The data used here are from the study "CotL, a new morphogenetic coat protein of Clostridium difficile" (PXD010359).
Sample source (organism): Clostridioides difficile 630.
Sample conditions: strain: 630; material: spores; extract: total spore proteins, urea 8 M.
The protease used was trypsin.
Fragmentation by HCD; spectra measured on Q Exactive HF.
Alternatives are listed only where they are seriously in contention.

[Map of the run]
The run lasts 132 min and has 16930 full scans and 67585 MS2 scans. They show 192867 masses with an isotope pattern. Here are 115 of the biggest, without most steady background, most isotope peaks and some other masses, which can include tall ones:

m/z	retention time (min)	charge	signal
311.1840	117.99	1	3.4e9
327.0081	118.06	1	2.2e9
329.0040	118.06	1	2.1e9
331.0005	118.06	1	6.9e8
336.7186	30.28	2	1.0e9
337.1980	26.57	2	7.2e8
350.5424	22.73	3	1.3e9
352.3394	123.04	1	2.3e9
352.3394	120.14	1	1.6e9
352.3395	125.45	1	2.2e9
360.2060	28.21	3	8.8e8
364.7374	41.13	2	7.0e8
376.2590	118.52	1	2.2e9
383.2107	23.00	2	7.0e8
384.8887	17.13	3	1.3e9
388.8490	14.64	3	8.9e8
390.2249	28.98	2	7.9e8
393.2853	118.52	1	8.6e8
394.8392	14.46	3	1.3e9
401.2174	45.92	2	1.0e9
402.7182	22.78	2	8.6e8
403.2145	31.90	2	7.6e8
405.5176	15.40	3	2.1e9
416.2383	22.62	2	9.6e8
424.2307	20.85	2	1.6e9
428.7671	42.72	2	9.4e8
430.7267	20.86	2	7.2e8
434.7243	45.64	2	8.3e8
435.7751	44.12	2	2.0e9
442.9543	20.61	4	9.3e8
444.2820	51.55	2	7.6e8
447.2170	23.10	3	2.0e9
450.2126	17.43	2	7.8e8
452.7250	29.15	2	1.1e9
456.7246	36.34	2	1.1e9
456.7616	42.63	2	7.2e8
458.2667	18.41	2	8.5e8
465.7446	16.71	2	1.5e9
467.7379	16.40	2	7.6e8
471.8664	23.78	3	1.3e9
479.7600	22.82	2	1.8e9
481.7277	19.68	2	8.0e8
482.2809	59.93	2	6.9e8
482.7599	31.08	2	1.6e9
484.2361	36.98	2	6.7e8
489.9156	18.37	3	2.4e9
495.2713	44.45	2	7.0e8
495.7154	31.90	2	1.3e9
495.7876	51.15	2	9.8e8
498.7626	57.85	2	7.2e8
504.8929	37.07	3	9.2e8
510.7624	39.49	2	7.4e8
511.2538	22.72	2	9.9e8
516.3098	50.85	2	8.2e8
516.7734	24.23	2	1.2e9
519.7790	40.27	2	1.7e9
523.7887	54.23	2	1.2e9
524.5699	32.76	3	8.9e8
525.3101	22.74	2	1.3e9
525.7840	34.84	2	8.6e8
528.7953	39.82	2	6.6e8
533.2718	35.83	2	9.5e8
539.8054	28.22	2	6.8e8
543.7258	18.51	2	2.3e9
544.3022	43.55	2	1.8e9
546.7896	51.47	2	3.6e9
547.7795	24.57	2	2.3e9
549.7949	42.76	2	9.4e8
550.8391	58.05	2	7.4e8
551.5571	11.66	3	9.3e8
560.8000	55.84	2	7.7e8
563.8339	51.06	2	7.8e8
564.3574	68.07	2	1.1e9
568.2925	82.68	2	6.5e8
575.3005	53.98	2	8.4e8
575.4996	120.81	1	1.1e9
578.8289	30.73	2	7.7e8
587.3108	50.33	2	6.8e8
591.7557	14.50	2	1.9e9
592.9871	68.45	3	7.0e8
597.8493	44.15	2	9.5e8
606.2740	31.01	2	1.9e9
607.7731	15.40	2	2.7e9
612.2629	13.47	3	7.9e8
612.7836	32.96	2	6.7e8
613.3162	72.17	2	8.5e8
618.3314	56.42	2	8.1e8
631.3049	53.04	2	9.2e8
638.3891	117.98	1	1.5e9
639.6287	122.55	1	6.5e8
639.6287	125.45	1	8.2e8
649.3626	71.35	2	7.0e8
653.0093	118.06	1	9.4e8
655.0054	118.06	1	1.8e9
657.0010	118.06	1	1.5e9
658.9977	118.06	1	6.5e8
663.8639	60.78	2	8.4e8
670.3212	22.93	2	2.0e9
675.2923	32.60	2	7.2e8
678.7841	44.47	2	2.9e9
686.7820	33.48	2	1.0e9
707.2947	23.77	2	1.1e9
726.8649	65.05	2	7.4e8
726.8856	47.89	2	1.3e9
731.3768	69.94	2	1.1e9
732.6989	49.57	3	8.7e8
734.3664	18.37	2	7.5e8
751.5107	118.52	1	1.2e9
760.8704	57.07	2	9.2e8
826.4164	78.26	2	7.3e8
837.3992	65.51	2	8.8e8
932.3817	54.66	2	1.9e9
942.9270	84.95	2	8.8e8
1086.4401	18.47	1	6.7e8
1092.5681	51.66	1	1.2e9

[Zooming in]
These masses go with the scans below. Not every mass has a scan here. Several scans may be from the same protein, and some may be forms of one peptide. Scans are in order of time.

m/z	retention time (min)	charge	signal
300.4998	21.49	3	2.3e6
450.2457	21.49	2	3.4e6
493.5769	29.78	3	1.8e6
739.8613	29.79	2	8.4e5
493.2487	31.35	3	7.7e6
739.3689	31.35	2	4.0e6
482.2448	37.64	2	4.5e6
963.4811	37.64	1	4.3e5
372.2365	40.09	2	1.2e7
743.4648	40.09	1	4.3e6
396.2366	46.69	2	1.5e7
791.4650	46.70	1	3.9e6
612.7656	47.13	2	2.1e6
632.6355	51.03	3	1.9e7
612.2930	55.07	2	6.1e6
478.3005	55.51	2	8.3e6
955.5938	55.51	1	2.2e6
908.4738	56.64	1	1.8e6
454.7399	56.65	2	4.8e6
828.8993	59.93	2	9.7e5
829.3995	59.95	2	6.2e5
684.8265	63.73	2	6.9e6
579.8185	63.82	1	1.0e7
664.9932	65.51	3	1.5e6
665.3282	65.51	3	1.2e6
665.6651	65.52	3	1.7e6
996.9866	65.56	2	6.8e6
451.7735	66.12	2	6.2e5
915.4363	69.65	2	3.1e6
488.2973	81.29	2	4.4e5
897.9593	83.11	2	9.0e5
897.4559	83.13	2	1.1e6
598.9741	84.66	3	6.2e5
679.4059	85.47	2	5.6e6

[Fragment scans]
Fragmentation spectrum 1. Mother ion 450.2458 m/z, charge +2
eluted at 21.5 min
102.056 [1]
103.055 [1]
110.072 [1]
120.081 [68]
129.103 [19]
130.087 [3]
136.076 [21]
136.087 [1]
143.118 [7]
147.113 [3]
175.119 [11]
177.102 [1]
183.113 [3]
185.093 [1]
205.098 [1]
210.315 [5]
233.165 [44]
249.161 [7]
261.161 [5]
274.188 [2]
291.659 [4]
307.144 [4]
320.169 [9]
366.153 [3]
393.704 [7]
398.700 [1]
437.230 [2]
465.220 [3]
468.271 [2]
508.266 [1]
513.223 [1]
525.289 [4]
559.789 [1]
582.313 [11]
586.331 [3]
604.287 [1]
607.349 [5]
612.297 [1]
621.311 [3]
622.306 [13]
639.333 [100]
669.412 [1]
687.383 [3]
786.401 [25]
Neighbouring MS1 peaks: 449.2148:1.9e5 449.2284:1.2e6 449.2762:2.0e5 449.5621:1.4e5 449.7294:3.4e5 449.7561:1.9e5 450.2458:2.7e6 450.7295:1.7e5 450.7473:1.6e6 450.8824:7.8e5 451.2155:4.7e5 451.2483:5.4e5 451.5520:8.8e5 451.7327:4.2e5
Fragment ions:
  175.12 y1 +R
  274.19 y2 +V
  468.27 y4 +GH
  525.29 y5 +G
  582.31 y6 +G
  291.66 y6(2+)
  639.33 y7 +G
  320.17 y7(2+)
  786.40 y8 +F
  393.70 y8(2+)
  261.16 b2 +LF
  508.27 y5-NH3
  622.31 y7-NH3
  233.17 a2
  177.10 int. FG-CO
  205.10 int. FG
  110.07 immonium H
  120.08 immonium F
Peptide call: LFGGGGHVR [99%]

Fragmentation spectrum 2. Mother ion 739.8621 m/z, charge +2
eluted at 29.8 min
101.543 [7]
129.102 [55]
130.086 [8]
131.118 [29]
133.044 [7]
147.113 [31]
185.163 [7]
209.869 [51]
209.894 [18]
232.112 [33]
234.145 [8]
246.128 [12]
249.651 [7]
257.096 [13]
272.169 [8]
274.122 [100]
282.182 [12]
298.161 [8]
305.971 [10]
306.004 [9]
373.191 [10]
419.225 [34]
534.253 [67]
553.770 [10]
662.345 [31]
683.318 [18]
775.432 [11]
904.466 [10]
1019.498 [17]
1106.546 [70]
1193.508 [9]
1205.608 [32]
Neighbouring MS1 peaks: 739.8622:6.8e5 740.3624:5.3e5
Fragment ions:
  147.11 y1 +K
  234.15 y2 +S
  419.23 y4 +NA
  534.25 y5 +N[Deamidated]
  662.35 y6 +K
  775.43 y7 +I
  904.47 y8 +E
  1019.50 y9 +D
  1106.55 y10 +S
  553.77 y10(2+)
  1205.61 y11 +V
  683.32 y12(2+) +C[Carbamidomethyl]
  274.12 b2 +IC[Carbamidomethyl]
  373.19 b3 +V
  129.10 y1-H2O
  130.09 y1-NH3
  246.13 a2
  133.04 immonium C(cam)
Peptide call: IC[Carbamidomethyl]VSDEIKN[Deamidated]NASK [98%]

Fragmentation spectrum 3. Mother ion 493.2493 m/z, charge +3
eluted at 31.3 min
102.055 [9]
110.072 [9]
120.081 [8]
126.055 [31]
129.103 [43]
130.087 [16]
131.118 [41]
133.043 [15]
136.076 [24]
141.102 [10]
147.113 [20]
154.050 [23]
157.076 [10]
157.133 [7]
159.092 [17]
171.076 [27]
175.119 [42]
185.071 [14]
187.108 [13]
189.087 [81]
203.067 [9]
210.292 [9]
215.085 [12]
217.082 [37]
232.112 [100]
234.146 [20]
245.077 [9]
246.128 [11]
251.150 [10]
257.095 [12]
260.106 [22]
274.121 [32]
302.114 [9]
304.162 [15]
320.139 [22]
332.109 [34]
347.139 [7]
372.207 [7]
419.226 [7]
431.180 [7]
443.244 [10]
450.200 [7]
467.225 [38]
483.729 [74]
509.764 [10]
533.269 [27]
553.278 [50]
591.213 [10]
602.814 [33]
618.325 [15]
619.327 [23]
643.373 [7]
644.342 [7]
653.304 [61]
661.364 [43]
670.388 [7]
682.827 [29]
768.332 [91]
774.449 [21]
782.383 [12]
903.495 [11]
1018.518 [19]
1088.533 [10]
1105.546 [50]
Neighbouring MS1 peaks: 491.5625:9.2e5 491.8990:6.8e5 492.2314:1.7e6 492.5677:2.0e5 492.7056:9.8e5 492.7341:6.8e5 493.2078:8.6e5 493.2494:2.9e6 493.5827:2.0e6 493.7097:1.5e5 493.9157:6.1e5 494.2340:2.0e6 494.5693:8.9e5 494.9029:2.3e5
Against scan 2, the neutral mass is about 0.98 Da lighter. The peaks in common include scan 2's b2, y1, y2 and y4. Moved by the same mass: that scan's y5 to 533.27, y6 to 661.36, y7 to 774.45, y8 to 903.50, y9 to 1018.52.
Fragment ions:
  147.11 y1 +K
  234.15 y2 +S
  419.23 y4 +NA
  533.27 y5 +N
  661.36 y6 +K
  774.45 y7 +I
  903.50 y8 +E
  1018.52 y9 +D
  509.76 y9(2+)
  1105.55 y10 +S
  553.28 y10(2+)
  602.81 y11(2+) +V
  682.83 y12(2+) +C[Carbamidomethyl]
  274.12 b2 +IC[Carbamidomethyl]
  129.10 y1-H2O
  130.09 y1-NH3
  644.34 y6-NH3
  443.24 y8-H2O(2+)
  1088.53 y10-NH3
  246.13 a2
  332.11 int. SDE
  347.14 int. C[Carbamidomethyl]VS
  431.18 int. VSDE
  102.06 immonium E
  133.04 immonium C(cam)
Peptide call: IC[Carbamidomethyl]VSDEIKNNASK [99%]

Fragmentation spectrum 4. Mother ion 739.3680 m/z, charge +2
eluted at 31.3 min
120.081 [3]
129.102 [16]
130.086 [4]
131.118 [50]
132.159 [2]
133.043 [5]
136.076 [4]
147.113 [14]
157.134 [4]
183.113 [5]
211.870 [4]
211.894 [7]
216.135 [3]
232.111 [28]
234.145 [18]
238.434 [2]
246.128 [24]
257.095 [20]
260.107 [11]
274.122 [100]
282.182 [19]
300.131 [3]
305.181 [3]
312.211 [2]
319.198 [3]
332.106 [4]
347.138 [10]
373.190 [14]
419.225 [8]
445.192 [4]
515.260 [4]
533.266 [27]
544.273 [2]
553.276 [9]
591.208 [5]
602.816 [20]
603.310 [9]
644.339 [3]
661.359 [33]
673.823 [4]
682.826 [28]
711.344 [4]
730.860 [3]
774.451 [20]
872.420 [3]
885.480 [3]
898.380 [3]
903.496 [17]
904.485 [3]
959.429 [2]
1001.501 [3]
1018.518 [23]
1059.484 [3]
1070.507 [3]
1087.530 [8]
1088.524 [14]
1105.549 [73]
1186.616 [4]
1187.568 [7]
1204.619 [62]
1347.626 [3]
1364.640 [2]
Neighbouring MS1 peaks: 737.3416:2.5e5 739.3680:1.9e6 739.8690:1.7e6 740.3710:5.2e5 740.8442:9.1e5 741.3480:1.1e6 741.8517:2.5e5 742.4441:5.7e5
The same neutral mass as scan 3, in a different charge state and at about the same time. Recurring here: that scan's y6, y7, y8, y9, y10, y10(2+), y11(2+) and y12(2+).
Fragment ions:
  147.11 y1 +K
  234.15 y2 +S
  305.18 y3 +A
  419.23 y4 +N
  533.27 y5 +N
  661.36 y6 +K
  774.45 y7 +I
  903.50 y8 +E
  1018.52 y9 +D
  1105.55 y10 +S
  553.28 y10(2+)
  1204.62 y11 +V
  602.82 y11(2+)
  1364.64 y12 +C[Carbamidomethyl]
  682.83 y12(2+)
  274.12 b2 +IC[Carbamidomethyl]
  373.19 b3 +V
  129.10 y1-H2O
  130.09 y1-NH3
  216.14 y2-H2O
  515.26 y5-H2O
  644.34 y6-NH3
  885.48 y8-H2O
  1001.50 y9-NH3
  1087.53 y10-H2O
  1088.52 y10-NH3
  544.27 y10-H2O(2+)
  1186.62 y11-H2O
  1347.63 y12-NH3
  673.82 y12-H2O(2+)
  246.13 a2
  730.86 precursor-NH3(2+)
  232.11 int. C[Carbamidomethyl]V-CO
  260.11 int. C[Carbamidomethyl]V
  300.13 int. NNA
  332.11 int. SDE
  347.14 int. C[Carbamidomethyl]VS
  445.19 int. SDEI
  133.04 immonium C(cam)
Peptide call: IC[Carbamidomethyl]VSDEIKNNASK [99%]

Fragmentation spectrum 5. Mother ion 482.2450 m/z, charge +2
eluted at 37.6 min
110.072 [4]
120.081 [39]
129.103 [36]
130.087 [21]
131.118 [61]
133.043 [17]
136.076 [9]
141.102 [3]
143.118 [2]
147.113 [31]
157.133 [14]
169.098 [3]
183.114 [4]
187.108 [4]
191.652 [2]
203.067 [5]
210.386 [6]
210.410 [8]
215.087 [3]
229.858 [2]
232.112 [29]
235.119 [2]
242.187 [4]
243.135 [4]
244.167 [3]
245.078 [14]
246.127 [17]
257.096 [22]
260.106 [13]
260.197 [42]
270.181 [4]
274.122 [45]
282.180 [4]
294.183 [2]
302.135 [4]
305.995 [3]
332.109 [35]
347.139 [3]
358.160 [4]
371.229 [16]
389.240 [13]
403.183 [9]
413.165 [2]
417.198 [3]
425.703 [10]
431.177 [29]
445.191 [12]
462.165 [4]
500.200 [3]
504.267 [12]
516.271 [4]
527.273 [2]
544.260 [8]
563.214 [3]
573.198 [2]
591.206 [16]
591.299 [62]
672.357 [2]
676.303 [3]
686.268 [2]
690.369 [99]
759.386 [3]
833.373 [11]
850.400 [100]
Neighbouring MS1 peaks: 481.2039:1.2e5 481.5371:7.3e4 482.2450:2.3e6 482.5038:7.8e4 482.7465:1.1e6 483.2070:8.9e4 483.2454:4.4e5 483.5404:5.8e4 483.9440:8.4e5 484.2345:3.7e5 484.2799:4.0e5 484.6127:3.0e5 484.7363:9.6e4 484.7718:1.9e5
Against scan 4, the neutral mass is about 514.25 Da lighter. Recurring here: that scan's b2 and y1. Moved by the same mass: scan 4's y7 to 260.20 (y2 here), y8 to 389.24 (y3 here), y9 to 504.27 (y4 here), y10 to 591.30 (y5 here), y11 to 690.37 (y6 here).
Fragment ions:
  147.11 y1 +K
  260.20 y2 +I
  389.24 y3 +E
  504.27 y4 +D
  591.30 y5 +S
  690.37 y6 +V
  850.40 y7 +C[Carbamidomethyl]
  425.70 y7(2+)
  274.12 b2 +IC[Carbamidomethyl]
  129.10 y1-H2O
  130.09 y1-NH3
  242.19 y2-H2O
  371.23 y3-H2O
  672.36 y6-H2O
  833.37 y7-NH3
  246.13 a2
  169.10 int. VS-H2O
  187.11 int. VS
  203.07 int. SD
  232.11 int. C[Carbamidomethyl]V-CO
  243.14 int. EI
  245.08 int. DE
  260.11 int. C[Carbamidomethyl]V
  302.14 int. VSD
  332.11 int. SDE
  347.14 int. C[Carbamidomethyl]VS
  358.16 int. DEI
  431.18 int. VSDE
  445.19 int. SDEI
  462.17 int. C[Carbamidomethyl]VSD
  133.04 immonium C(cam)
Peptide call: IC[Carbamidomethyl]VSDEIK [99%]

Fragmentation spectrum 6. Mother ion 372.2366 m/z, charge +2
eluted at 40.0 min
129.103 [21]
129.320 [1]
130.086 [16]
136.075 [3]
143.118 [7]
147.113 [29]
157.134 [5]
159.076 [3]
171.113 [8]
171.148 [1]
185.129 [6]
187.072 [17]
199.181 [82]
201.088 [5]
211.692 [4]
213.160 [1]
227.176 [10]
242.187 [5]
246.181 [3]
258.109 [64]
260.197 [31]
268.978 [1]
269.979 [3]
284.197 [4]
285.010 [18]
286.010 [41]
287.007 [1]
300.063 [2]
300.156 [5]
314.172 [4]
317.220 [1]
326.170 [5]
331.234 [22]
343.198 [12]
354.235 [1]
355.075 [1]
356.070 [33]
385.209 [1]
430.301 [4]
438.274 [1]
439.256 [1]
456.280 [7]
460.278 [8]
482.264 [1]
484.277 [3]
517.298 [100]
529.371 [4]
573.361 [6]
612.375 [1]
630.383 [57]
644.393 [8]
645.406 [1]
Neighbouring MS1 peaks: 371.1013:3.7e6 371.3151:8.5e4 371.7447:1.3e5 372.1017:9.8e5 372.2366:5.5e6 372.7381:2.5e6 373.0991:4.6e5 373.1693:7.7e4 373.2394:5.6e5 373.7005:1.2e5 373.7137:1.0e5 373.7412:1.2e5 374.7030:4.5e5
Fragment ions:
  147.11 y1 +K
  260.20 y2 +L
  331.23 y3 +A
  460.28 y4 +E
  517.30 y5 +G
  630.38 y6 +L
  227.18 b2 +LL
  284.20 b3 +G
  484.28 b5 +EA
  129.10 y1-H2O
  130.09 y1-NH3
  242.19 y2-H2O
  612.38 y6-H2O
  199.18 a2
  456.28 a5
  143.12 int. LG-CO
  157.13 int. AL-CO
  159.08 int. GE-CO
  171.11 int. LG
  185.13 int. AL
  187.07 int. GE
  201.09 int. EA
  258.11 int. GEA
  300.16 int. LGE
  314.17 int. EAL
Peptide call: LLGEALK [99%]

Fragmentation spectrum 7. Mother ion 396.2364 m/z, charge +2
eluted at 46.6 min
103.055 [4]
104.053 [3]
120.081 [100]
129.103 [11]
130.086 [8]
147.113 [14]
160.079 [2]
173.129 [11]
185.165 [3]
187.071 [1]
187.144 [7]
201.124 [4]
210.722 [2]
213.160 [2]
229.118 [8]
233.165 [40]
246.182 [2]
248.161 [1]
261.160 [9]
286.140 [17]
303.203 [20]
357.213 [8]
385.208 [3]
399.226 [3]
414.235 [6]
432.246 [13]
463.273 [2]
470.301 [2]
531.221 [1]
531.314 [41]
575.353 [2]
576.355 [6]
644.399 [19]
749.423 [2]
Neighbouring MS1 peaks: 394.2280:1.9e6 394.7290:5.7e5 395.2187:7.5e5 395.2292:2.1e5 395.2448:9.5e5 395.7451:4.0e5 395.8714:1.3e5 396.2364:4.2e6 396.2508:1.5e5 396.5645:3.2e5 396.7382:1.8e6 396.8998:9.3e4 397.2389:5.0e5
Fragment ions:
  147.11 y1 +K
  246.18 y2 +V
  303.20 y3 +G
  432.25 y4 +E
  531.31 y5 +V
  644.40 y6 +L
  261.16 b2 +FL
  129.10 y1-H2O
  130.09 y1-NH3
  414.24 y4-H2O
  233.17 a2
  185.17 int. LV-CO
  187.07 int. EG
  201.12 int. VE-CO
  213.16 int. LV
  229.12 int. VE
  286.14 int. VEG
  385.21 int. VEGV
  399.23 int. LVEG
  120.08 immonium F
Peptide call: FLVEGVK [99%]

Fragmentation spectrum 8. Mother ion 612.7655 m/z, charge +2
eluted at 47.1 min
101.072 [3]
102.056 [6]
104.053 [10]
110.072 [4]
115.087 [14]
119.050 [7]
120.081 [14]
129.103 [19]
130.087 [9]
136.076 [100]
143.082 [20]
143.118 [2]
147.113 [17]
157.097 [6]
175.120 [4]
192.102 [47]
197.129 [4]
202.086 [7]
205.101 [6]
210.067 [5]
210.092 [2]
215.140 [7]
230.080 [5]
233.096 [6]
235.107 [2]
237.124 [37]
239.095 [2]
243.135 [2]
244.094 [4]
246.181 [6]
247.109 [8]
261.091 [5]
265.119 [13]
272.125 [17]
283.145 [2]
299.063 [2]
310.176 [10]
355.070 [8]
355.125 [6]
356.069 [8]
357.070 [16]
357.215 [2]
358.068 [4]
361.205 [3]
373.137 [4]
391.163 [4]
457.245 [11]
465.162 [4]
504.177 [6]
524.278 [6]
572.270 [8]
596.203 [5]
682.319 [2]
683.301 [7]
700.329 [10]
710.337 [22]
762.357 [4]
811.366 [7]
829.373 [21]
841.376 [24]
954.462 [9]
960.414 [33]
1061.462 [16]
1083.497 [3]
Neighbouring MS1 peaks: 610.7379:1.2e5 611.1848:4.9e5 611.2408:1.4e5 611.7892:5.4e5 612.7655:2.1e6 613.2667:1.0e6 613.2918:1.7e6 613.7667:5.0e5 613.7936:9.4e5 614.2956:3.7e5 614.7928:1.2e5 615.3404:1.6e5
Fragment ions:
  147.11 y1 +K
  310.18 y2 +Y
  457.25 y3 +F
  572.27 y4 +D
  700.33 y5 +Q
  829.37 y6 +E
  960.41 y7 +M
  1061.46 y8 +T
  265.12 b2 +YT
  129.10 y1-H2O
  130.09 y1-NH3
  682.32 y5-H2O
  683.30 y5-NH3
  811.37 y6-H2O
  247.11 b2-H2O
  237.12 a2
  205.10 int. TM-CO
  233.10 int. TM
  244.09 int. QD
  261.09 int. ME
  355.13 int. EQD-H2O
  373.14 int. EQD
  391.16 int. QDF
  504.18 int. MEQD
  101.07 immonium Q
  102.06 immonium E
  104.05 immonium M
  120.08 immonium F
  136.08 immonium Y
Peptide call: YTMEQDFYK [99%]
Another precursor seems to contribute: AAEIMGEYDVK (2+), giving b2 143.08, y2 246.18, b3 272.13, y6 710.34, y7 841.38, y8 954.46, y9 1083.50

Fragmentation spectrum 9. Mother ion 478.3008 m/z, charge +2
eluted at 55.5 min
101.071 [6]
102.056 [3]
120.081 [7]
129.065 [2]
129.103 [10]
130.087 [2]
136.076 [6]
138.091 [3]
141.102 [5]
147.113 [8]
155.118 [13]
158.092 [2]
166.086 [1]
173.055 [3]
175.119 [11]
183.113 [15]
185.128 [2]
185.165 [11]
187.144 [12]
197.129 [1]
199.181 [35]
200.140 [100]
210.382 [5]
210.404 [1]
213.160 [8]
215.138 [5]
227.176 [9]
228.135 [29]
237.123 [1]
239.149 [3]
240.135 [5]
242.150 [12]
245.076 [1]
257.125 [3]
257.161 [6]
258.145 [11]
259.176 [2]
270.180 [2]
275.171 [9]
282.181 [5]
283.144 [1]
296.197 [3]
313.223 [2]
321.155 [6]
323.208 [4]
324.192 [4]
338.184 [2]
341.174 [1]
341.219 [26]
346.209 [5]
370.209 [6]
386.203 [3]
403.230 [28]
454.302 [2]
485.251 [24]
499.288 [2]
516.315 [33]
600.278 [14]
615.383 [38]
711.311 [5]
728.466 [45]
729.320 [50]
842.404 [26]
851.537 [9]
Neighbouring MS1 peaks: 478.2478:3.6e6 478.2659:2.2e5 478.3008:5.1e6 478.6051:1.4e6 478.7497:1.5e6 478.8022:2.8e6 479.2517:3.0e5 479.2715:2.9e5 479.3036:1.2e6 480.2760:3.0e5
Fragment ions:
  147.11 y1 +K
  275.17 y2 +Q
  346.21 y3 +A
  403.23 y4 +G
  516.32 y5 +L
  615.38 y6 +V
  728.47 y7 +L
  228.14 b2 +NL
  341.22 b3 +L
  129.10 y1-H2O
  130.09 y1-NH3
  257.16 y2-H2O
  258.15 y2-NH3
  386.20 y4-NH3
  499.29 y5-NH3
  323.21 b3-H2O
  324.19 b3-NH3
  200.14 a2
  313.22 a3
  129.07 int. GA
  185.17 int. LV-CO
  213.16 int. LV
  242.15 int. LGA
  257.13 int. GAQ
  270.18 int. VLG
  370.21 int. LGAQ
  101.07 immonium Q
Peptide call: NLLVLGAQK [99%]
Another precursor seems to contribute: ILEDFYR (2+), giving y1 175.12, b2 227.18, y2 338.18, y3 485.25, y4 600.28, y5 729.32, y6 842.40

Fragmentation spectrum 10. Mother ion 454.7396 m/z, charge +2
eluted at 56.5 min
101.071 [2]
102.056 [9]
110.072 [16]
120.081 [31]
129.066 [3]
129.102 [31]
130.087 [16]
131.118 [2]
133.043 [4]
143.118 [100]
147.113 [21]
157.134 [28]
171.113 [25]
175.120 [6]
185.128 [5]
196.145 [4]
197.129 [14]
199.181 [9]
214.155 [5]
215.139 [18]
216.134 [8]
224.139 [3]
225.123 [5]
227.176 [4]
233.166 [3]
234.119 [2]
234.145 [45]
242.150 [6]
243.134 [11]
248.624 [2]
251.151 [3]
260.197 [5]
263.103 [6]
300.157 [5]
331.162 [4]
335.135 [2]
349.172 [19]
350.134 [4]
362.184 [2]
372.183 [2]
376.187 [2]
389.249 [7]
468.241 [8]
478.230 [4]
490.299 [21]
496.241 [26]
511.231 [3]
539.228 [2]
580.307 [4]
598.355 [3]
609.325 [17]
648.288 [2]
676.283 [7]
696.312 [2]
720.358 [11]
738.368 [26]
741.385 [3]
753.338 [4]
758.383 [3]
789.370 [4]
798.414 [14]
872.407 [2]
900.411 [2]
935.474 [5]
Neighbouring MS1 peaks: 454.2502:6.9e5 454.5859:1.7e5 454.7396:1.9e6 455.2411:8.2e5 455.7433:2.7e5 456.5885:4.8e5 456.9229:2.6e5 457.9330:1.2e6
Fragment ions:
  147.11 y1 +K
  234.15 y2 +S
  349.17 y3 +D
  496.24 y4 +F
  248.62 y4(2+)
  609.33 y5 +I
  738.37 y6 +E
  171.11 b2 +GL
  300.16 b3 +E
  129.10 y1-H2O
  130.09 y1-NH3
  216.13 y2-H2O
  331.16 y3-H2O
  478.23 y4-H2O
  720.36 y6-H2O
  143.12 a2
  215.14 int. LE-CO
  225.12 int. LE-H2O
  243.13 int. LE
  263.10 int. FD
  350.13 int. FDS
  376.19 int. IFD
  102.06 immonium E
  120.08 immonium F
Peptide call: GLEIFDSK [99%]

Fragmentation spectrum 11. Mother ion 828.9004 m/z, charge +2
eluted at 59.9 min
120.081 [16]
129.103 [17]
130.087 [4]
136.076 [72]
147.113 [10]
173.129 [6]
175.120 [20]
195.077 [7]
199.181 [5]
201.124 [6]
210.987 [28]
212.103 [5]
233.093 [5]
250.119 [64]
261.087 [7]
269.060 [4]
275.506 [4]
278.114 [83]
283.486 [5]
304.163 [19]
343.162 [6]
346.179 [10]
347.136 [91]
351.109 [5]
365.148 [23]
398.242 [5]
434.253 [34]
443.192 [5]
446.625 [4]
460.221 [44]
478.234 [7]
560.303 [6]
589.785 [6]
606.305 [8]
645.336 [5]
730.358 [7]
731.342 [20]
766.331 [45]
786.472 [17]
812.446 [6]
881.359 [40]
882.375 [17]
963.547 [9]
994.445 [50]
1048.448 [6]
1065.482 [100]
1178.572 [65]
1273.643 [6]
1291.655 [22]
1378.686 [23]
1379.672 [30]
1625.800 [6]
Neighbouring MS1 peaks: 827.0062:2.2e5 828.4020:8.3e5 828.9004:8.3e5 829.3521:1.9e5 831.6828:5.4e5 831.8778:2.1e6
Fragment ions:
  175.12 y1 +R
  434.25 y3 +KM
  606.31 y5 +GD
  766.33 y6 +C[Carbamidomethyl]
  881.36 y7 +D
  994.45 y8 +L
  1065.48 y9 +A
  1178.57 y10 +I
  589.79 y10(2+)
  1291.66 y11 +L
  1378.69 y12 +S
  278.11 b2 +NY
  365.15 b3 +S
  478.23 b4 +L
  1048.45 y9-NH3
  1273.64 y11-H2O
  261.09 b2-NH3
  347.14 b3-H2O
  460.22 b4-H2O
  645.34 b6-NH3
  250.12 a2
  173.13 int. SL-CO
  201.12 int. SL
  136.08 immonium Y
Peptide call: NYSLIALDC[Carbamidomethyl]GDKMR isolated at M+1 [65%] or NYSIIALDC[Carbamidomethyl]GDKMR isolated at M+1 [35%]
I/L variants: identical fragment masses.

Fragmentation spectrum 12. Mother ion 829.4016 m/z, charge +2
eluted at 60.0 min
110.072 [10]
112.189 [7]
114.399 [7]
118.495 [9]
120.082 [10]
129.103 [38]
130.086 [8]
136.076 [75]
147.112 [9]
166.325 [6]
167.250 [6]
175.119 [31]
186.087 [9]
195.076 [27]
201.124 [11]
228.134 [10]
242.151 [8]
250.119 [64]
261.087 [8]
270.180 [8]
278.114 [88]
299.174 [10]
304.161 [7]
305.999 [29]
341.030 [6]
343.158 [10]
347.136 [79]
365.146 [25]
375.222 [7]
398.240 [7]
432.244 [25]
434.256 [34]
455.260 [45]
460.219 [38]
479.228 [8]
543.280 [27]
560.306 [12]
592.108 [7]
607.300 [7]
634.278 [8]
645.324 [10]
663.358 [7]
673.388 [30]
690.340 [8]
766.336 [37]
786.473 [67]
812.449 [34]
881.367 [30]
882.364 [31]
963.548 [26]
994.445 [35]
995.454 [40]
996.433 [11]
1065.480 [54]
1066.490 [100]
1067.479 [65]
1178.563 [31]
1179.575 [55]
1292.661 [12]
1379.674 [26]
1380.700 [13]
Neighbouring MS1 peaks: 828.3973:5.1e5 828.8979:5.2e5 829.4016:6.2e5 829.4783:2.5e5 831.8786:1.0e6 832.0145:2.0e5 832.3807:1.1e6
Fragment ions:
  175.12 y1 +R
  434.26 y3 +KM
  766.34 y6 +C[Carbamidomethyl]GD
  881.37 y7 +D
  994.45 y8 +L
  1065.48 y9 +A
  1178.56 y10 +I
  278.11 b2 +NY
  365.15 b3 +S
  261.09 b2-NH3
  347.14 b3-H2O
  460.22 b4-H2O
  645.32 b6-NH3
  250.12 a2
  201.12 int. SL
  136.08 immonium Y
  882.36 y7 isotope
  995.45 y8 isotope
  1066.49 y9 isotope
  1179.58 y10 isotope
Peptide call: NYSLIALDC[Carbamidomethyl]GDKMR isolated at M+2 [65%] or NYSIIALDC[Carbamidomethyl]GDKMR isolated at M+2 [35%]
I/L variants: identical fragment masses.

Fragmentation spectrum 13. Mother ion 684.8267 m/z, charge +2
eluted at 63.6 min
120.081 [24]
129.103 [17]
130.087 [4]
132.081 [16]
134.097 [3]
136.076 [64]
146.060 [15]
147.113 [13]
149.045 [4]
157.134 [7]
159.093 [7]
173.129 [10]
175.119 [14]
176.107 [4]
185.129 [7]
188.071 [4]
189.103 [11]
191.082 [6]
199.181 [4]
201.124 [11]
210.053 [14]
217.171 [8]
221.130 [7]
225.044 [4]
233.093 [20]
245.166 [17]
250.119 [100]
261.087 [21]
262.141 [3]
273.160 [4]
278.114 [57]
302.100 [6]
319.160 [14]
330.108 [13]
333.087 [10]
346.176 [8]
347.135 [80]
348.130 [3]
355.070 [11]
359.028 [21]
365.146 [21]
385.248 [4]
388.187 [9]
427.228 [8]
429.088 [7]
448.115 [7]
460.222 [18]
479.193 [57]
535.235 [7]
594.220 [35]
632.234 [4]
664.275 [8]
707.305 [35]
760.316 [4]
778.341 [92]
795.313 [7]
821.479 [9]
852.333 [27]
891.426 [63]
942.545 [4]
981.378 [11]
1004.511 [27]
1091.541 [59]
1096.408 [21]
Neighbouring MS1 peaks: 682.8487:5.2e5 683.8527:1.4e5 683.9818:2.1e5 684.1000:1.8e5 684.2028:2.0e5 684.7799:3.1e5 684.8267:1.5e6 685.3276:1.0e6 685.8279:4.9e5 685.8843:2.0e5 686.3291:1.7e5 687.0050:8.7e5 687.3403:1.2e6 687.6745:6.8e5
Fragment ions:
  147.11 y1 +K
  262.14 y2 +D
  319.16 y3 +G
  479.19 y4 +C[Carbamidomethyl]
  594.22 y5 +D
  707.31 y6 +L
  778.34 y7 +A
  891.43 y8 +I
  1004.51 y9 +L
  1091.54 y10 +S
  278.11 b2 +NY
  365.15 b3 +S
  129.10 y1-H2O
  130.09 y1-NH3
  261.09 b2-NH3
  347.14 b3-H2O
  460.22 b4-H2O
  250.12 a2
  157.13 int. IA-CO
  173.13 int. SL-CO
  185.13 int. IA
  201.12 int. SL
  333.09 int. DC[Carbamidomethyl]G
  385.25 int. SLIA
  448.12 int. DC[Carbamidomethyl]GD
  136.08 immonium Y
Peptide call: NYSLIALDC[Carbamidomethyl]GDK [50%] or NYSIIALDC[Carbamidomethyl]GDK [50%]
I/L variants: identical fragment masses.

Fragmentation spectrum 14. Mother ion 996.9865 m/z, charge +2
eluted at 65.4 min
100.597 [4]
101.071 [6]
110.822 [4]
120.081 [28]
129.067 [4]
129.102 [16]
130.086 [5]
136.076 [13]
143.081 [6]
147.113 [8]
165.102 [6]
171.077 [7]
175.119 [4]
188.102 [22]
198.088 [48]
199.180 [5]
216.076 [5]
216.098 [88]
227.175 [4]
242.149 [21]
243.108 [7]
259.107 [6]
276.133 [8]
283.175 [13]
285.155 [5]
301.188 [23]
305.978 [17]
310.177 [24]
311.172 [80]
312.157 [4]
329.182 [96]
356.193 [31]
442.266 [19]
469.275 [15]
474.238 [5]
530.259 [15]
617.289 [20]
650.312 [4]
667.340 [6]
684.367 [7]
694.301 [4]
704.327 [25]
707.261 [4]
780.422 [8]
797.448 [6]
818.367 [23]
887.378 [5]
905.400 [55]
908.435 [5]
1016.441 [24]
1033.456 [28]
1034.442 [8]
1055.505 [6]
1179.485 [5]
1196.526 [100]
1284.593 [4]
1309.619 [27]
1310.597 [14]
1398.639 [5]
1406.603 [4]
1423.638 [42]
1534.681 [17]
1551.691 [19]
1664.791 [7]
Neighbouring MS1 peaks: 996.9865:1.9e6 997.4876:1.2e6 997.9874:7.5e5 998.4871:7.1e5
Fragment ions:
  147.11 y1 +K
  310.18 y2 +Y
  530.26 y4 +GY
  617.29 y5 +S
  704.33 y6 +S
  818.37 y7 +N
  905.40 y8 +S
  1033.46 y9 +Q
  1196.53 y10 +Y
  1309.62 y11 +I
  1423.64 y12 +N
  1551.69 y13 +Q
  1664.79 y14 +I
  216.10 b2 +NT
  329.18 b3 +I
  442.27 b4 +I
  684.37 b6 +QN
  797.45 b7 +I
  129.10 y1-H2O
  130.09 y1-NH3
  887.38 y8-H2O
  1016.44 y9-NH3
  1179.49 y10-NH3
  1406.60 y12-NH3
  1534.68 y13-NH3
  198.09 b2-H2O
  311.17 b3-H2O
  312.16 b3-NH3
  667.34 b6-NH3
  780.42 b7-NH3
  188.10 a2
  301.19 a3
  199.18 int. II-CO
  227.18 int. II
  242.15 int. IQ
  243.11 int. QN
  356.19 int. IQN
  469.28 int. IIQN
  101.07 immonium Q
  136.08 immonium Y
Peptide call: NTIIQNIYQSNSSGYYK [99%]

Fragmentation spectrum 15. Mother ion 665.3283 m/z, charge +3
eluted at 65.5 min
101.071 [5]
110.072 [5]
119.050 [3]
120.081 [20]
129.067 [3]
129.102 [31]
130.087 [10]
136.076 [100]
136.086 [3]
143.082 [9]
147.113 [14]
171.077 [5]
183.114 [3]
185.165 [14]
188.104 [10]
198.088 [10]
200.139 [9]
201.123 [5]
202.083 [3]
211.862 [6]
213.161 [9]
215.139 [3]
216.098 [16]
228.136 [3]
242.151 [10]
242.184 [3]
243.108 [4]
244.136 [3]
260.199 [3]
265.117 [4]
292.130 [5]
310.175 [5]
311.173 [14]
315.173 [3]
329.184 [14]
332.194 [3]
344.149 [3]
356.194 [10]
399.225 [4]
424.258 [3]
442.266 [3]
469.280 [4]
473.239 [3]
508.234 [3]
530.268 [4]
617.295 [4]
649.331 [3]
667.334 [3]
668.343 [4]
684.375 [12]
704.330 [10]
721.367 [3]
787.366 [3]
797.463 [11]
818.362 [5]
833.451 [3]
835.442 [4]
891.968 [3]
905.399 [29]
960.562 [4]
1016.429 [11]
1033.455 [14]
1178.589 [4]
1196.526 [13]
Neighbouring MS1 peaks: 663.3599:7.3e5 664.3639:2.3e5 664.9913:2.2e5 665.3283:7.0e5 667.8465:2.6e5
Fragment ions:
  147.11 y1 +K
  310.18 y2 +Y
  473.24 y3 +Y
  530.27 y4 +G
  617.30 y5 +S
  704.33 y6 +S
  818.36 y7 +N
  905.40 y8 +S
  1033.46 y9 +Q
  1196.53 y10 +Y
  216.10 b2 +NT
  329.18 b3 +I
  442.27 b4 +I
  684.38 b6 +QN
  797.46 b7 +I
  129.10 y1-H2O
  130.09 y1-NH3
  344.15 y6-NH3(2+)
  1016.43 y9-NH3
  508.23 y9-H2O(2+)
  198.09 b2-H2O
  311.17 b3-H2O
  424.26 b4-H2O
  667.33 b6-NH3
  188.10 a2
  200.14 int. NI-CO
  202.08 int. SN
  215.14 int. TI
  228.14 int. NI
  242.15 int. IQ
  243.11 int. QN
  292.13 int. YQ
  356.19 int. IQN
  469.28 int. IIQN
  101.07 immonium Q
  136.08 immonium Y
  668.34 b6-NH3 isotope
Peptide call: NTIIQNIYQSNSSGYYK isolated at M+1 [99%]

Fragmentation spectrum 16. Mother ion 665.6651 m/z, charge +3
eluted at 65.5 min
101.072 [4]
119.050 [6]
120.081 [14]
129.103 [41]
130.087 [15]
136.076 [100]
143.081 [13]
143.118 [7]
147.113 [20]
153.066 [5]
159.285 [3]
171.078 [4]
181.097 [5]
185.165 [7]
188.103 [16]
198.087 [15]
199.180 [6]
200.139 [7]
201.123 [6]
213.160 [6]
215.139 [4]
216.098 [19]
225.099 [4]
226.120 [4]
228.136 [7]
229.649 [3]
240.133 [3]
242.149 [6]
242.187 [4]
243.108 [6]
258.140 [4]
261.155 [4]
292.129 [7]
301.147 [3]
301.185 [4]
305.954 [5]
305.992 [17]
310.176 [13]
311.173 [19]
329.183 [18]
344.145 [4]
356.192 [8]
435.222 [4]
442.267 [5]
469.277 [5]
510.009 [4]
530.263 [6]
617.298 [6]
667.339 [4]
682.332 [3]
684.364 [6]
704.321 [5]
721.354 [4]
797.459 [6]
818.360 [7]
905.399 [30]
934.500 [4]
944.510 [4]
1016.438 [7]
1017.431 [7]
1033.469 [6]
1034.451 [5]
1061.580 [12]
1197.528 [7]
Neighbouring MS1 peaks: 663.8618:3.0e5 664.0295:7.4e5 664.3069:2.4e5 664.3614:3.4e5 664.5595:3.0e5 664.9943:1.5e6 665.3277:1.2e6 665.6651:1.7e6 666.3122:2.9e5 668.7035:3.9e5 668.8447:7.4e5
Fragment ions:
  147.11 y1 +K
  310.18 y2 +Y
  530.26 y4 +GY
  617.30 y5 +S
  704.32 y6 +S
  818.36 y7 +N
  905.40 y8 +S
  1033.47 y9 +Q
  216.10 b2 +NT
  329.18 b3 +I
  442.27 b4 +I
  684.36 b6 +QN
  797.46 b7 +I
  129.10 y1-H2O
  130.09 y1-NH3
  1016.44 y9-NH3
  198.09 b2-H2O
  311.17 b3-H2O
  667.34 b6-NH3
  188.10 a2
  301.19 a3
  200.14 int. NI-CO
  215.14 int. TI
  228.14 int. NI
  242.15 int. IQ
  243.11 int. QN
  292.13 int. YQ
  356.19 int. IQN
  469.28 int. IIQN
  101.07 immonium Q
  136.08 immonium Y
Peptide call: NTIIQNIYQSNSSGYYK isolated at M+2 [99%]

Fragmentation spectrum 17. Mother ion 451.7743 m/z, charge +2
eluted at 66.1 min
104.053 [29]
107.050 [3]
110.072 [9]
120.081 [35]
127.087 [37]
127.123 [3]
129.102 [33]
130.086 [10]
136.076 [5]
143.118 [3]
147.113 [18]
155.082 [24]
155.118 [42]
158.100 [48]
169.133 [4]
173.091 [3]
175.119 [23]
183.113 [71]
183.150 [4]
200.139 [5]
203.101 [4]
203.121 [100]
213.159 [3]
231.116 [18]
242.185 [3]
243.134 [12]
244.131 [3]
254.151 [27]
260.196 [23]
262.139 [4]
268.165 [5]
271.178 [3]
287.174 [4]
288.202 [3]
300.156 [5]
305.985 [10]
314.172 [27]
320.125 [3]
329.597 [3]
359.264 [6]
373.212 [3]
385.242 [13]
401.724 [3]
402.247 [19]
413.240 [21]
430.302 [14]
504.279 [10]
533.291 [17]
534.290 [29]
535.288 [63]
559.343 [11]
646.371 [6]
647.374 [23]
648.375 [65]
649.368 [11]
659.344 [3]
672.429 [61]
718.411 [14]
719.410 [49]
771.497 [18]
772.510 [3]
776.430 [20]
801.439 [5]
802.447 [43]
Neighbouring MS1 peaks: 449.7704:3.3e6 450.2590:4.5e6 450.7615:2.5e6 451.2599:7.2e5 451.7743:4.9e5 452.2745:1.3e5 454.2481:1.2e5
Fragment ions:
  147.11 y1 +K
  260.20 y2 +L
  359.26 y3 +V
  430.30 y4 +A
  559.34 y5 +E
  672.43 y6 +L
  771.50 y7 +V
  231.12 b2 +MV
  129.10 y1-H2O
  130.09 y1-NH3
  242.19 y2-H2O
  203.12 a2
  300.16 int. EAV
  314.17 int. LEA
  413.24 int. VLEA
  104.05 immonium M
Peptide call: MVLEAVLK [99%]

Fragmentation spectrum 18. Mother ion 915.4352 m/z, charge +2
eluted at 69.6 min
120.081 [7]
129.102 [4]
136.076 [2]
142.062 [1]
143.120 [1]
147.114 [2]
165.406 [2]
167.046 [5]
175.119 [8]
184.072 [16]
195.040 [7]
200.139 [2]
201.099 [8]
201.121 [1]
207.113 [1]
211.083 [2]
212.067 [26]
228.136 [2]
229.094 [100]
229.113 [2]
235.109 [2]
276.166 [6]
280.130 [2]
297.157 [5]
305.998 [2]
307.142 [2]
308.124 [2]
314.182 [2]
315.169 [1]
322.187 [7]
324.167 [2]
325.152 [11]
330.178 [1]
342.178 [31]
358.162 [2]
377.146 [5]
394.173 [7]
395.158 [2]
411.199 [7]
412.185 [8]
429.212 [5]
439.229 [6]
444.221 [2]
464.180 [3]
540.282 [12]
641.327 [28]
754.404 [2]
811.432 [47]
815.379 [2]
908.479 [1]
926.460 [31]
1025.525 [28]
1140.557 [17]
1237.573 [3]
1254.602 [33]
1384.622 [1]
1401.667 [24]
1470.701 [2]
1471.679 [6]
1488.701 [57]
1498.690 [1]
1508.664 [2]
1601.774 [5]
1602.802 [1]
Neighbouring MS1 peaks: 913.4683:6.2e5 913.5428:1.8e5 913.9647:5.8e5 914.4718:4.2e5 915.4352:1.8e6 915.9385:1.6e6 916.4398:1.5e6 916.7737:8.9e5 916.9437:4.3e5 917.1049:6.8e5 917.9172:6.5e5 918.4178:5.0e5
Fragment ions:
  175.12 y1 +R
  276.17 y2 +T
  439.23 y3 +Y
  540.28 y4 +T
  641.33 y5 +T
  754.40 y6 +I
  811.43 y7 +G
  926.46 y8 +D
  1025.53 y9 +V
  1140.56 y10 +D
  1254.60 y11 +N
  1401.67 y12 +F
  1488.70 y13 +S
  1601.77 y14 +I
  229.09 b2 +NN
  342.18 b3 +I
  429.21 b4 +S
  1237.57 y11-NH3
  1470.70 y13-H2O
  1471.68 y13-NH3
  211.08 b2-H2O
  212.07 b2-NH3
  324.17 b3-H2O
  325.15 b3-NH3
  411.20 b4-H2O
  412.19 b4-NH3
  201.10 a2
  314.18 a3
  200.14 int. NI-CO
  207.11 int. SF-CO
  228.14 int. NI
  235.11 int. SF
  297.16 int. NIS-H2O
  315.17 int. NIS
  377.15 int. FND
  464.18 int. SFND
  120.08 immonium F
  136.08 immonium Y
Peptide call: NNISFNDVDGITTYTR [99%]

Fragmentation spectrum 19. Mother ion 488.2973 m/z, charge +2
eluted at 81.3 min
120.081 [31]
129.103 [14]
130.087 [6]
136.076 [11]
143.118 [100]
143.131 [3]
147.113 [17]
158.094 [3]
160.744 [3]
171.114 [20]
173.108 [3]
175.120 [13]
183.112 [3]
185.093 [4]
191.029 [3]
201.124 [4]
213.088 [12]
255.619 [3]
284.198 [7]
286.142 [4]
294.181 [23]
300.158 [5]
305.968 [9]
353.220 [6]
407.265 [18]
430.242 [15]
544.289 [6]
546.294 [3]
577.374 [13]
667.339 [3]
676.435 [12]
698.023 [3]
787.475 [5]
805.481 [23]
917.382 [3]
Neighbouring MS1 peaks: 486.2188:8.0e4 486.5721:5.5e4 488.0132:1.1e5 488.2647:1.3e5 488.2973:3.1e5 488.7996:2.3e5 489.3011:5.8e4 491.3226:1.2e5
Fragment ions:
  147.11 y1 +K
  294.18 y2 +F
  407.27 y3 +L
  577.37 y5 +GI
  676.44 y6 +V
  805.48 y7 +E
  171.11 b2 +GI
  300.16 b3 +E
  129.10 y1-H2O
  130.09 y1-NH3
  787.48 y7-H2O
  143.12 a2
  284.20 int. GIL
  286.14 int. EVG
  120.08 immonium F
Peptide call: GIEVGILFK [99%]

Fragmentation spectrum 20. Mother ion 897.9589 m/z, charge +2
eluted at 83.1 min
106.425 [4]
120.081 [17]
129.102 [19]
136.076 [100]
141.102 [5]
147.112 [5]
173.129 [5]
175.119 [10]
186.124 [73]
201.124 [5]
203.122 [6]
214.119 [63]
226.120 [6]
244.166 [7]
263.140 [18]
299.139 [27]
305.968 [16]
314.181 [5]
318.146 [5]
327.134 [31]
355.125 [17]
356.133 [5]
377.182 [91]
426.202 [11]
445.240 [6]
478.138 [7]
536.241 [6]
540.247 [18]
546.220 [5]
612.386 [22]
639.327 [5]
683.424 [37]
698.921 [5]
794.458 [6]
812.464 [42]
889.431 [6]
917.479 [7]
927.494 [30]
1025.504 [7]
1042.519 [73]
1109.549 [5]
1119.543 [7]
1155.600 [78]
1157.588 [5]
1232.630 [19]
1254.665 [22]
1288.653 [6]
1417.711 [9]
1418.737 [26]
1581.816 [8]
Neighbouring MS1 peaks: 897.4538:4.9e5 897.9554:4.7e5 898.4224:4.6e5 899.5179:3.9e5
Fragment ions:
  175.12 y1 +R
  612.39 y5
  683.42 y6 +A
  812.46 y7 +E
  927.49 y8 +D
  1042.52 y9 +D
  1155.60 y10 +L
  1254.67 y11 +V
  214.12 b2 +NV
  377.18 b3 +Y
  540.25 b4 +Y
  794.46 y7-H2O
  1025.50 y9-NH3
  186.12 a2
  263.14 int. VY
  299.14 int. YY-CO
  327.13 int. YY
  426.20 int. VYY
  136.08 immonium Y
Peptide call: NVYYVLDDEAPLNLR isolated at M+1 [99%]

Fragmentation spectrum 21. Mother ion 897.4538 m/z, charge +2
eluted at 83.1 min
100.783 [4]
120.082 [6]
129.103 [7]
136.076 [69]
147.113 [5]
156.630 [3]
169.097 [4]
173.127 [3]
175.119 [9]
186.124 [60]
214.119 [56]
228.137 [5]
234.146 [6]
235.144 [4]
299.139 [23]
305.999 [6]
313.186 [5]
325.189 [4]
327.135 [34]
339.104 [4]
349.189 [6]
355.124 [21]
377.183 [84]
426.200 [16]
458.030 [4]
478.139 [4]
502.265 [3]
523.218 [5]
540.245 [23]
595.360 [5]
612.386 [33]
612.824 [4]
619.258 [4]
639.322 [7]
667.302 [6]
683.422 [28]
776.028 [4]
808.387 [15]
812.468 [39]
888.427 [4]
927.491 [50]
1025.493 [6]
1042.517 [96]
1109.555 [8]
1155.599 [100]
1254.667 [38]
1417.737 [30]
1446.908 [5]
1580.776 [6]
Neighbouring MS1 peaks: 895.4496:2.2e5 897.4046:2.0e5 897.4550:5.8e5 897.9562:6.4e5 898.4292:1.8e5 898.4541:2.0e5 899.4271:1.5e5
Fragment ions:
  175.12 y1 +R
  612.39 y5
  683.42 y6 +A
  812.47 y7 +E
  927.49 y8 +D
  1042.52 y9 +D
  1155.60 y10 +L
  1254.67 y11 +V
  1417.74 y12 +Y
  214.12 b2 +NV
  377.18 b3 +Y
  540.25 b4 +Y
  639.32 b5 +V
  595.36 y5-NH3
  1025.49 y9-NH3
  523.22 b4-NH3
  186.12 a2
  349.19 a3
  169.10 int. AP
  228.14 int. LN
  299.14 int. YY-CO
  325.19 int. PLN
  327.14 int. YY
  426.20 int. VYY
  136.08 immonium Y
Peptide call: NVYYVLDDEAPLNLR [99%]

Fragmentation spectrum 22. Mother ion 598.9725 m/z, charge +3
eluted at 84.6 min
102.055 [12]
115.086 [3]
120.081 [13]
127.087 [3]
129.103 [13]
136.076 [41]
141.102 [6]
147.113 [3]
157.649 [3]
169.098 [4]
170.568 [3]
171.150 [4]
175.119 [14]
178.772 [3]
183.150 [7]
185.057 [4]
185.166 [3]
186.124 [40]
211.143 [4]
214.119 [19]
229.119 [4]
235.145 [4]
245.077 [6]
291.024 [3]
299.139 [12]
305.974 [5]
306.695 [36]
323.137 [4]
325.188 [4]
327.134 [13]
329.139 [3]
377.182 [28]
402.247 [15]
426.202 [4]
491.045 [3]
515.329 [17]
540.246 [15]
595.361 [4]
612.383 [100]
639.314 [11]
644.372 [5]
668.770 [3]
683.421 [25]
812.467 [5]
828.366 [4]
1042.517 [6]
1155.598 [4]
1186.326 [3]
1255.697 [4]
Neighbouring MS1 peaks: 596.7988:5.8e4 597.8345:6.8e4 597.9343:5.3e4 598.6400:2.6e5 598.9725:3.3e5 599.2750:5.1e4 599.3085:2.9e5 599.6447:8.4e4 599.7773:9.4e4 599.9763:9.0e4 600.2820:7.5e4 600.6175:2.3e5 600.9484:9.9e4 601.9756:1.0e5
Fragment ions:
  175.12 y1 +R
  402.25 y3 +NL
  515.33 y4 +L
  612.38 y5 +P
  306.70 y5(2+)
  683.42 y6 +A
  812.47 y7 +E
  1042.52 y9 +DD
  1155.60 y10 +L
  214.12 b2 +NV
  377.18 b3 +Y
  540.25 b4 +Y
  639.31 b5 +V
  595.36 y5-NH3
  186.12 a2
  141.10 int. AP-CO
  169.10 int. AP
  183.15 int. PL-CO
  211.14 int. PL
  229.12 int. LD
  245.08 int. DE
  299.14 int. YY-CO
  325.19 int. PLN
  327.13 int. YY
  426.20 int. VYY
  102.06 immonium E
  136.08 immonium Y
Peptide call: NVYYVLDDEAPLNLR isolated at M+1 [99%]

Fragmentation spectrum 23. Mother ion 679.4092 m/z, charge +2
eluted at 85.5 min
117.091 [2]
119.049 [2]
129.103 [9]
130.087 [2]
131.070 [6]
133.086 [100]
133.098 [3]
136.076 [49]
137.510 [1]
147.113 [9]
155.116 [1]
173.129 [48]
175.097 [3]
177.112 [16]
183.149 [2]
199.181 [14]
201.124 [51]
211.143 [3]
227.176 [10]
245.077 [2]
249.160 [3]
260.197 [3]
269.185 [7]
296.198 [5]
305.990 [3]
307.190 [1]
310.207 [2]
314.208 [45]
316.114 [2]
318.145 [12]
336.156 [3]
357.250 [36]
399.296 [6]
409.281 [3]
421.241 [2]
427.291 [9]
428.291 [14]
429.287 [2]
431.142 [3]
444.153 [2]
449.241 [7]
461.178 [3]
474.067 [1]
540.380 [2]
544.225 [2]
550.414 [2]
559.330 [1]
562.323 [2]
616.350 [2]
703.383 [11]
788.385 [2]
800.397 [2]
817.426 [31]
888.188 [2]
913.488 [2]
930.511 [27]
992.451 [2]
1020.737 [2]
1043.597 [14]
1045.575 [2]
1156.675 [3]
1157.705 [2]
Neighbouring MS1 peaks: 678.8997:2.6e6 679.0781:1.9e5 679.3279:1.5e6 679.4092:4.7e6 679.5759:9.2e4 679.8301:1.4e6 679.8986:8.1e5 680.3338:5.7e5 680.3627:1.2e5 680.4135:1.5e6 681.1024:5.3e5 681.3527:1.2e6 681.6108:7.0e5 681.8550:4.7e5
Fragment ions: nothing assigned
Peptide call: unknown
Some peaks fit a peptide that may have been co-isolated: SLLLINSGMAPLK (2+), giving y1 147.11, b2 201.12, y2 260.20, b3 314.21, y3 357.25, b4 427.29, y5 559.33, y6 616.35, y7 703.38, y8 817.43, y9 930.51, y10 1043.60, y11 1156.68

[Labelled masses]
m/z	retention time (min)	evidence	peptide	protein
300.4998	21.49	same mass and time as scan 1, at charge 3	LFGGGGHVR	Rna-binding protein (W8W0T8)
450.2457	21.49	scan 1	LFGGGGHVR	Rna-binding protein (W8W0T8)
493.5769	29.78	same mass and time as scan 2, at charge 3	IC[Carbamidomethyl]VSDEIKN[Deamidated]NASK	Rna-binding protein (W8W0T8)
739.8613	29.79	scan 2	IC[Carbamidomethyl]VSDEIKN[Deamidated]NASK	Rna-binding protein (W8W0T8)
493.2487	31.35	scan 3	IC[Carbamidomethyl]VSDEIKNNASK	Rna-binding protein (W8W0T8)
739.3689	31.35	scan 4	IC[Carbamidomethyl]VSDEIKNNASK	Rna-binding protein (W8W0T8)
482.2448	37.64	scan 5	IC[Carbamidomethyl]VSDEIK	Rna-binding protein (W8W0T8)
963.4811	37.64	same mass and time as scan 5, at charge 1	IC[Carbamidomethyl]VSDEIK	Rna-binding protein (W8W0T8)
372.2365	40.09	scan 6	LLGEALK	Rna-binding protein (W8W0T8)
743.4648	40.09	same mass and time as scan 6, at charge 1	LLGEALK	Rna-binding protein (W8W0T8)
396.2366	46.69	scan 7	FLVEGVK	Rna-binding protein (W8W0T8)
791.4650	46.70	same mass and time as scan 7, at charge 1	FLVEGVK	Rna-binding protein (W8W0T8)
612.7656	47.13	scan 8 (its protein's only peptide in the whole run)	YTMEQDFYK	Asp/Glu racemase (Q185C8) (rests on one peptide)
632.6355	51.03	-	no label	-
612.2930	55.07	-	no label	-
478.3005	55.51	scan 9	NLLVLGAQK	Rna-binding protein (W8W0T8)
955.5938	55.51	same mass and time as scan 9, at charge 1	NLLVLGAQK	Rna-binding protein (W8W0T8)
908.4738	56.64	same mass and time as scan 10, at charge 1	GLEIFDSK	a variant or close relative of Rna-binding protein (W8W0T8)
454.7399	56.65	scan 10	GLEIFDSK	a variant or close relative of Rna-binding protein (W8W0T8)
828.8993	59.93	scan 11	NYSLIALDC[Carbamidomethyl]GDKMR isolated at M+1 (I or L uncertain)	Rna-binding protein (W8W0T8)
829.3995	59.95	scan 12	NYSLIALDC[Carbamidomethyl]GDKMR isolated at M+2 (I or L uncertain)	Rna-binding protein (W8W0T8)
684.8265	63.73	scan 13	NYSLIALDC[Carbamidomethyl]GDK (I or L uncertain)	Rna-binding protein (W8W0T8)
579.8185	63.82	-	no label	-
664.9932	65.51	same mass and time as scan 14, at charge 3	NTIIQNIYQSNSSGYYK	Rna-binding protein (W8W0T8)
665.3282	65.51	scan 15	NTIIQNIYQSNSSGYYK isolated at M+1	Rna-binding protein (W8W0T8)
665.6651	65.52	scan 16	NTIIQNIYQSNSSGYYK isolated at M+2	Rna-binding protein (W8W0T8)
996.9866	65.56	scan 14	NTIIQNIYQSNSSGYYK	Rna-binding protein (W8W0T8)
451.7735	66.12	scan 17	MVLEAVLK	Rna-binding protein (W8W0T8)
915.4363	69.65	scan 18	NNISFNDVDGITTYTR	Rna-binding protein (W8W0T8)
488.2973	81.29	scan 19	GIEVGILFK	Rna-binding protein (W8W0T8)
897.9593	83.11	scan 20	NVYYVLDDEAPLNLR isolated at M+1	Rna-binding protein (W8W0T8)
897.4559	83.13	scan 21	NVYYVLDDEAPLNLR	Rna-binding protein (W8W0T8)
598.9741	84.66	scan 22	NVYYVLDDEAPLNLR isolated at M+1	Rna-binding protein (W8W0T8)
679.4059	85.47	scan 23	no label	-

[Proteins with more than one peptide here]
- Scans 1, 2, 3, 4, 5, 6, 7, 9, 10, 11, 12, 13, 14, 15, 16, 17, 18, 19, 20, 21 and 22: 14 peptides of Rna-binding protein (CD630_13110, W8W0T8) or of its close relatives.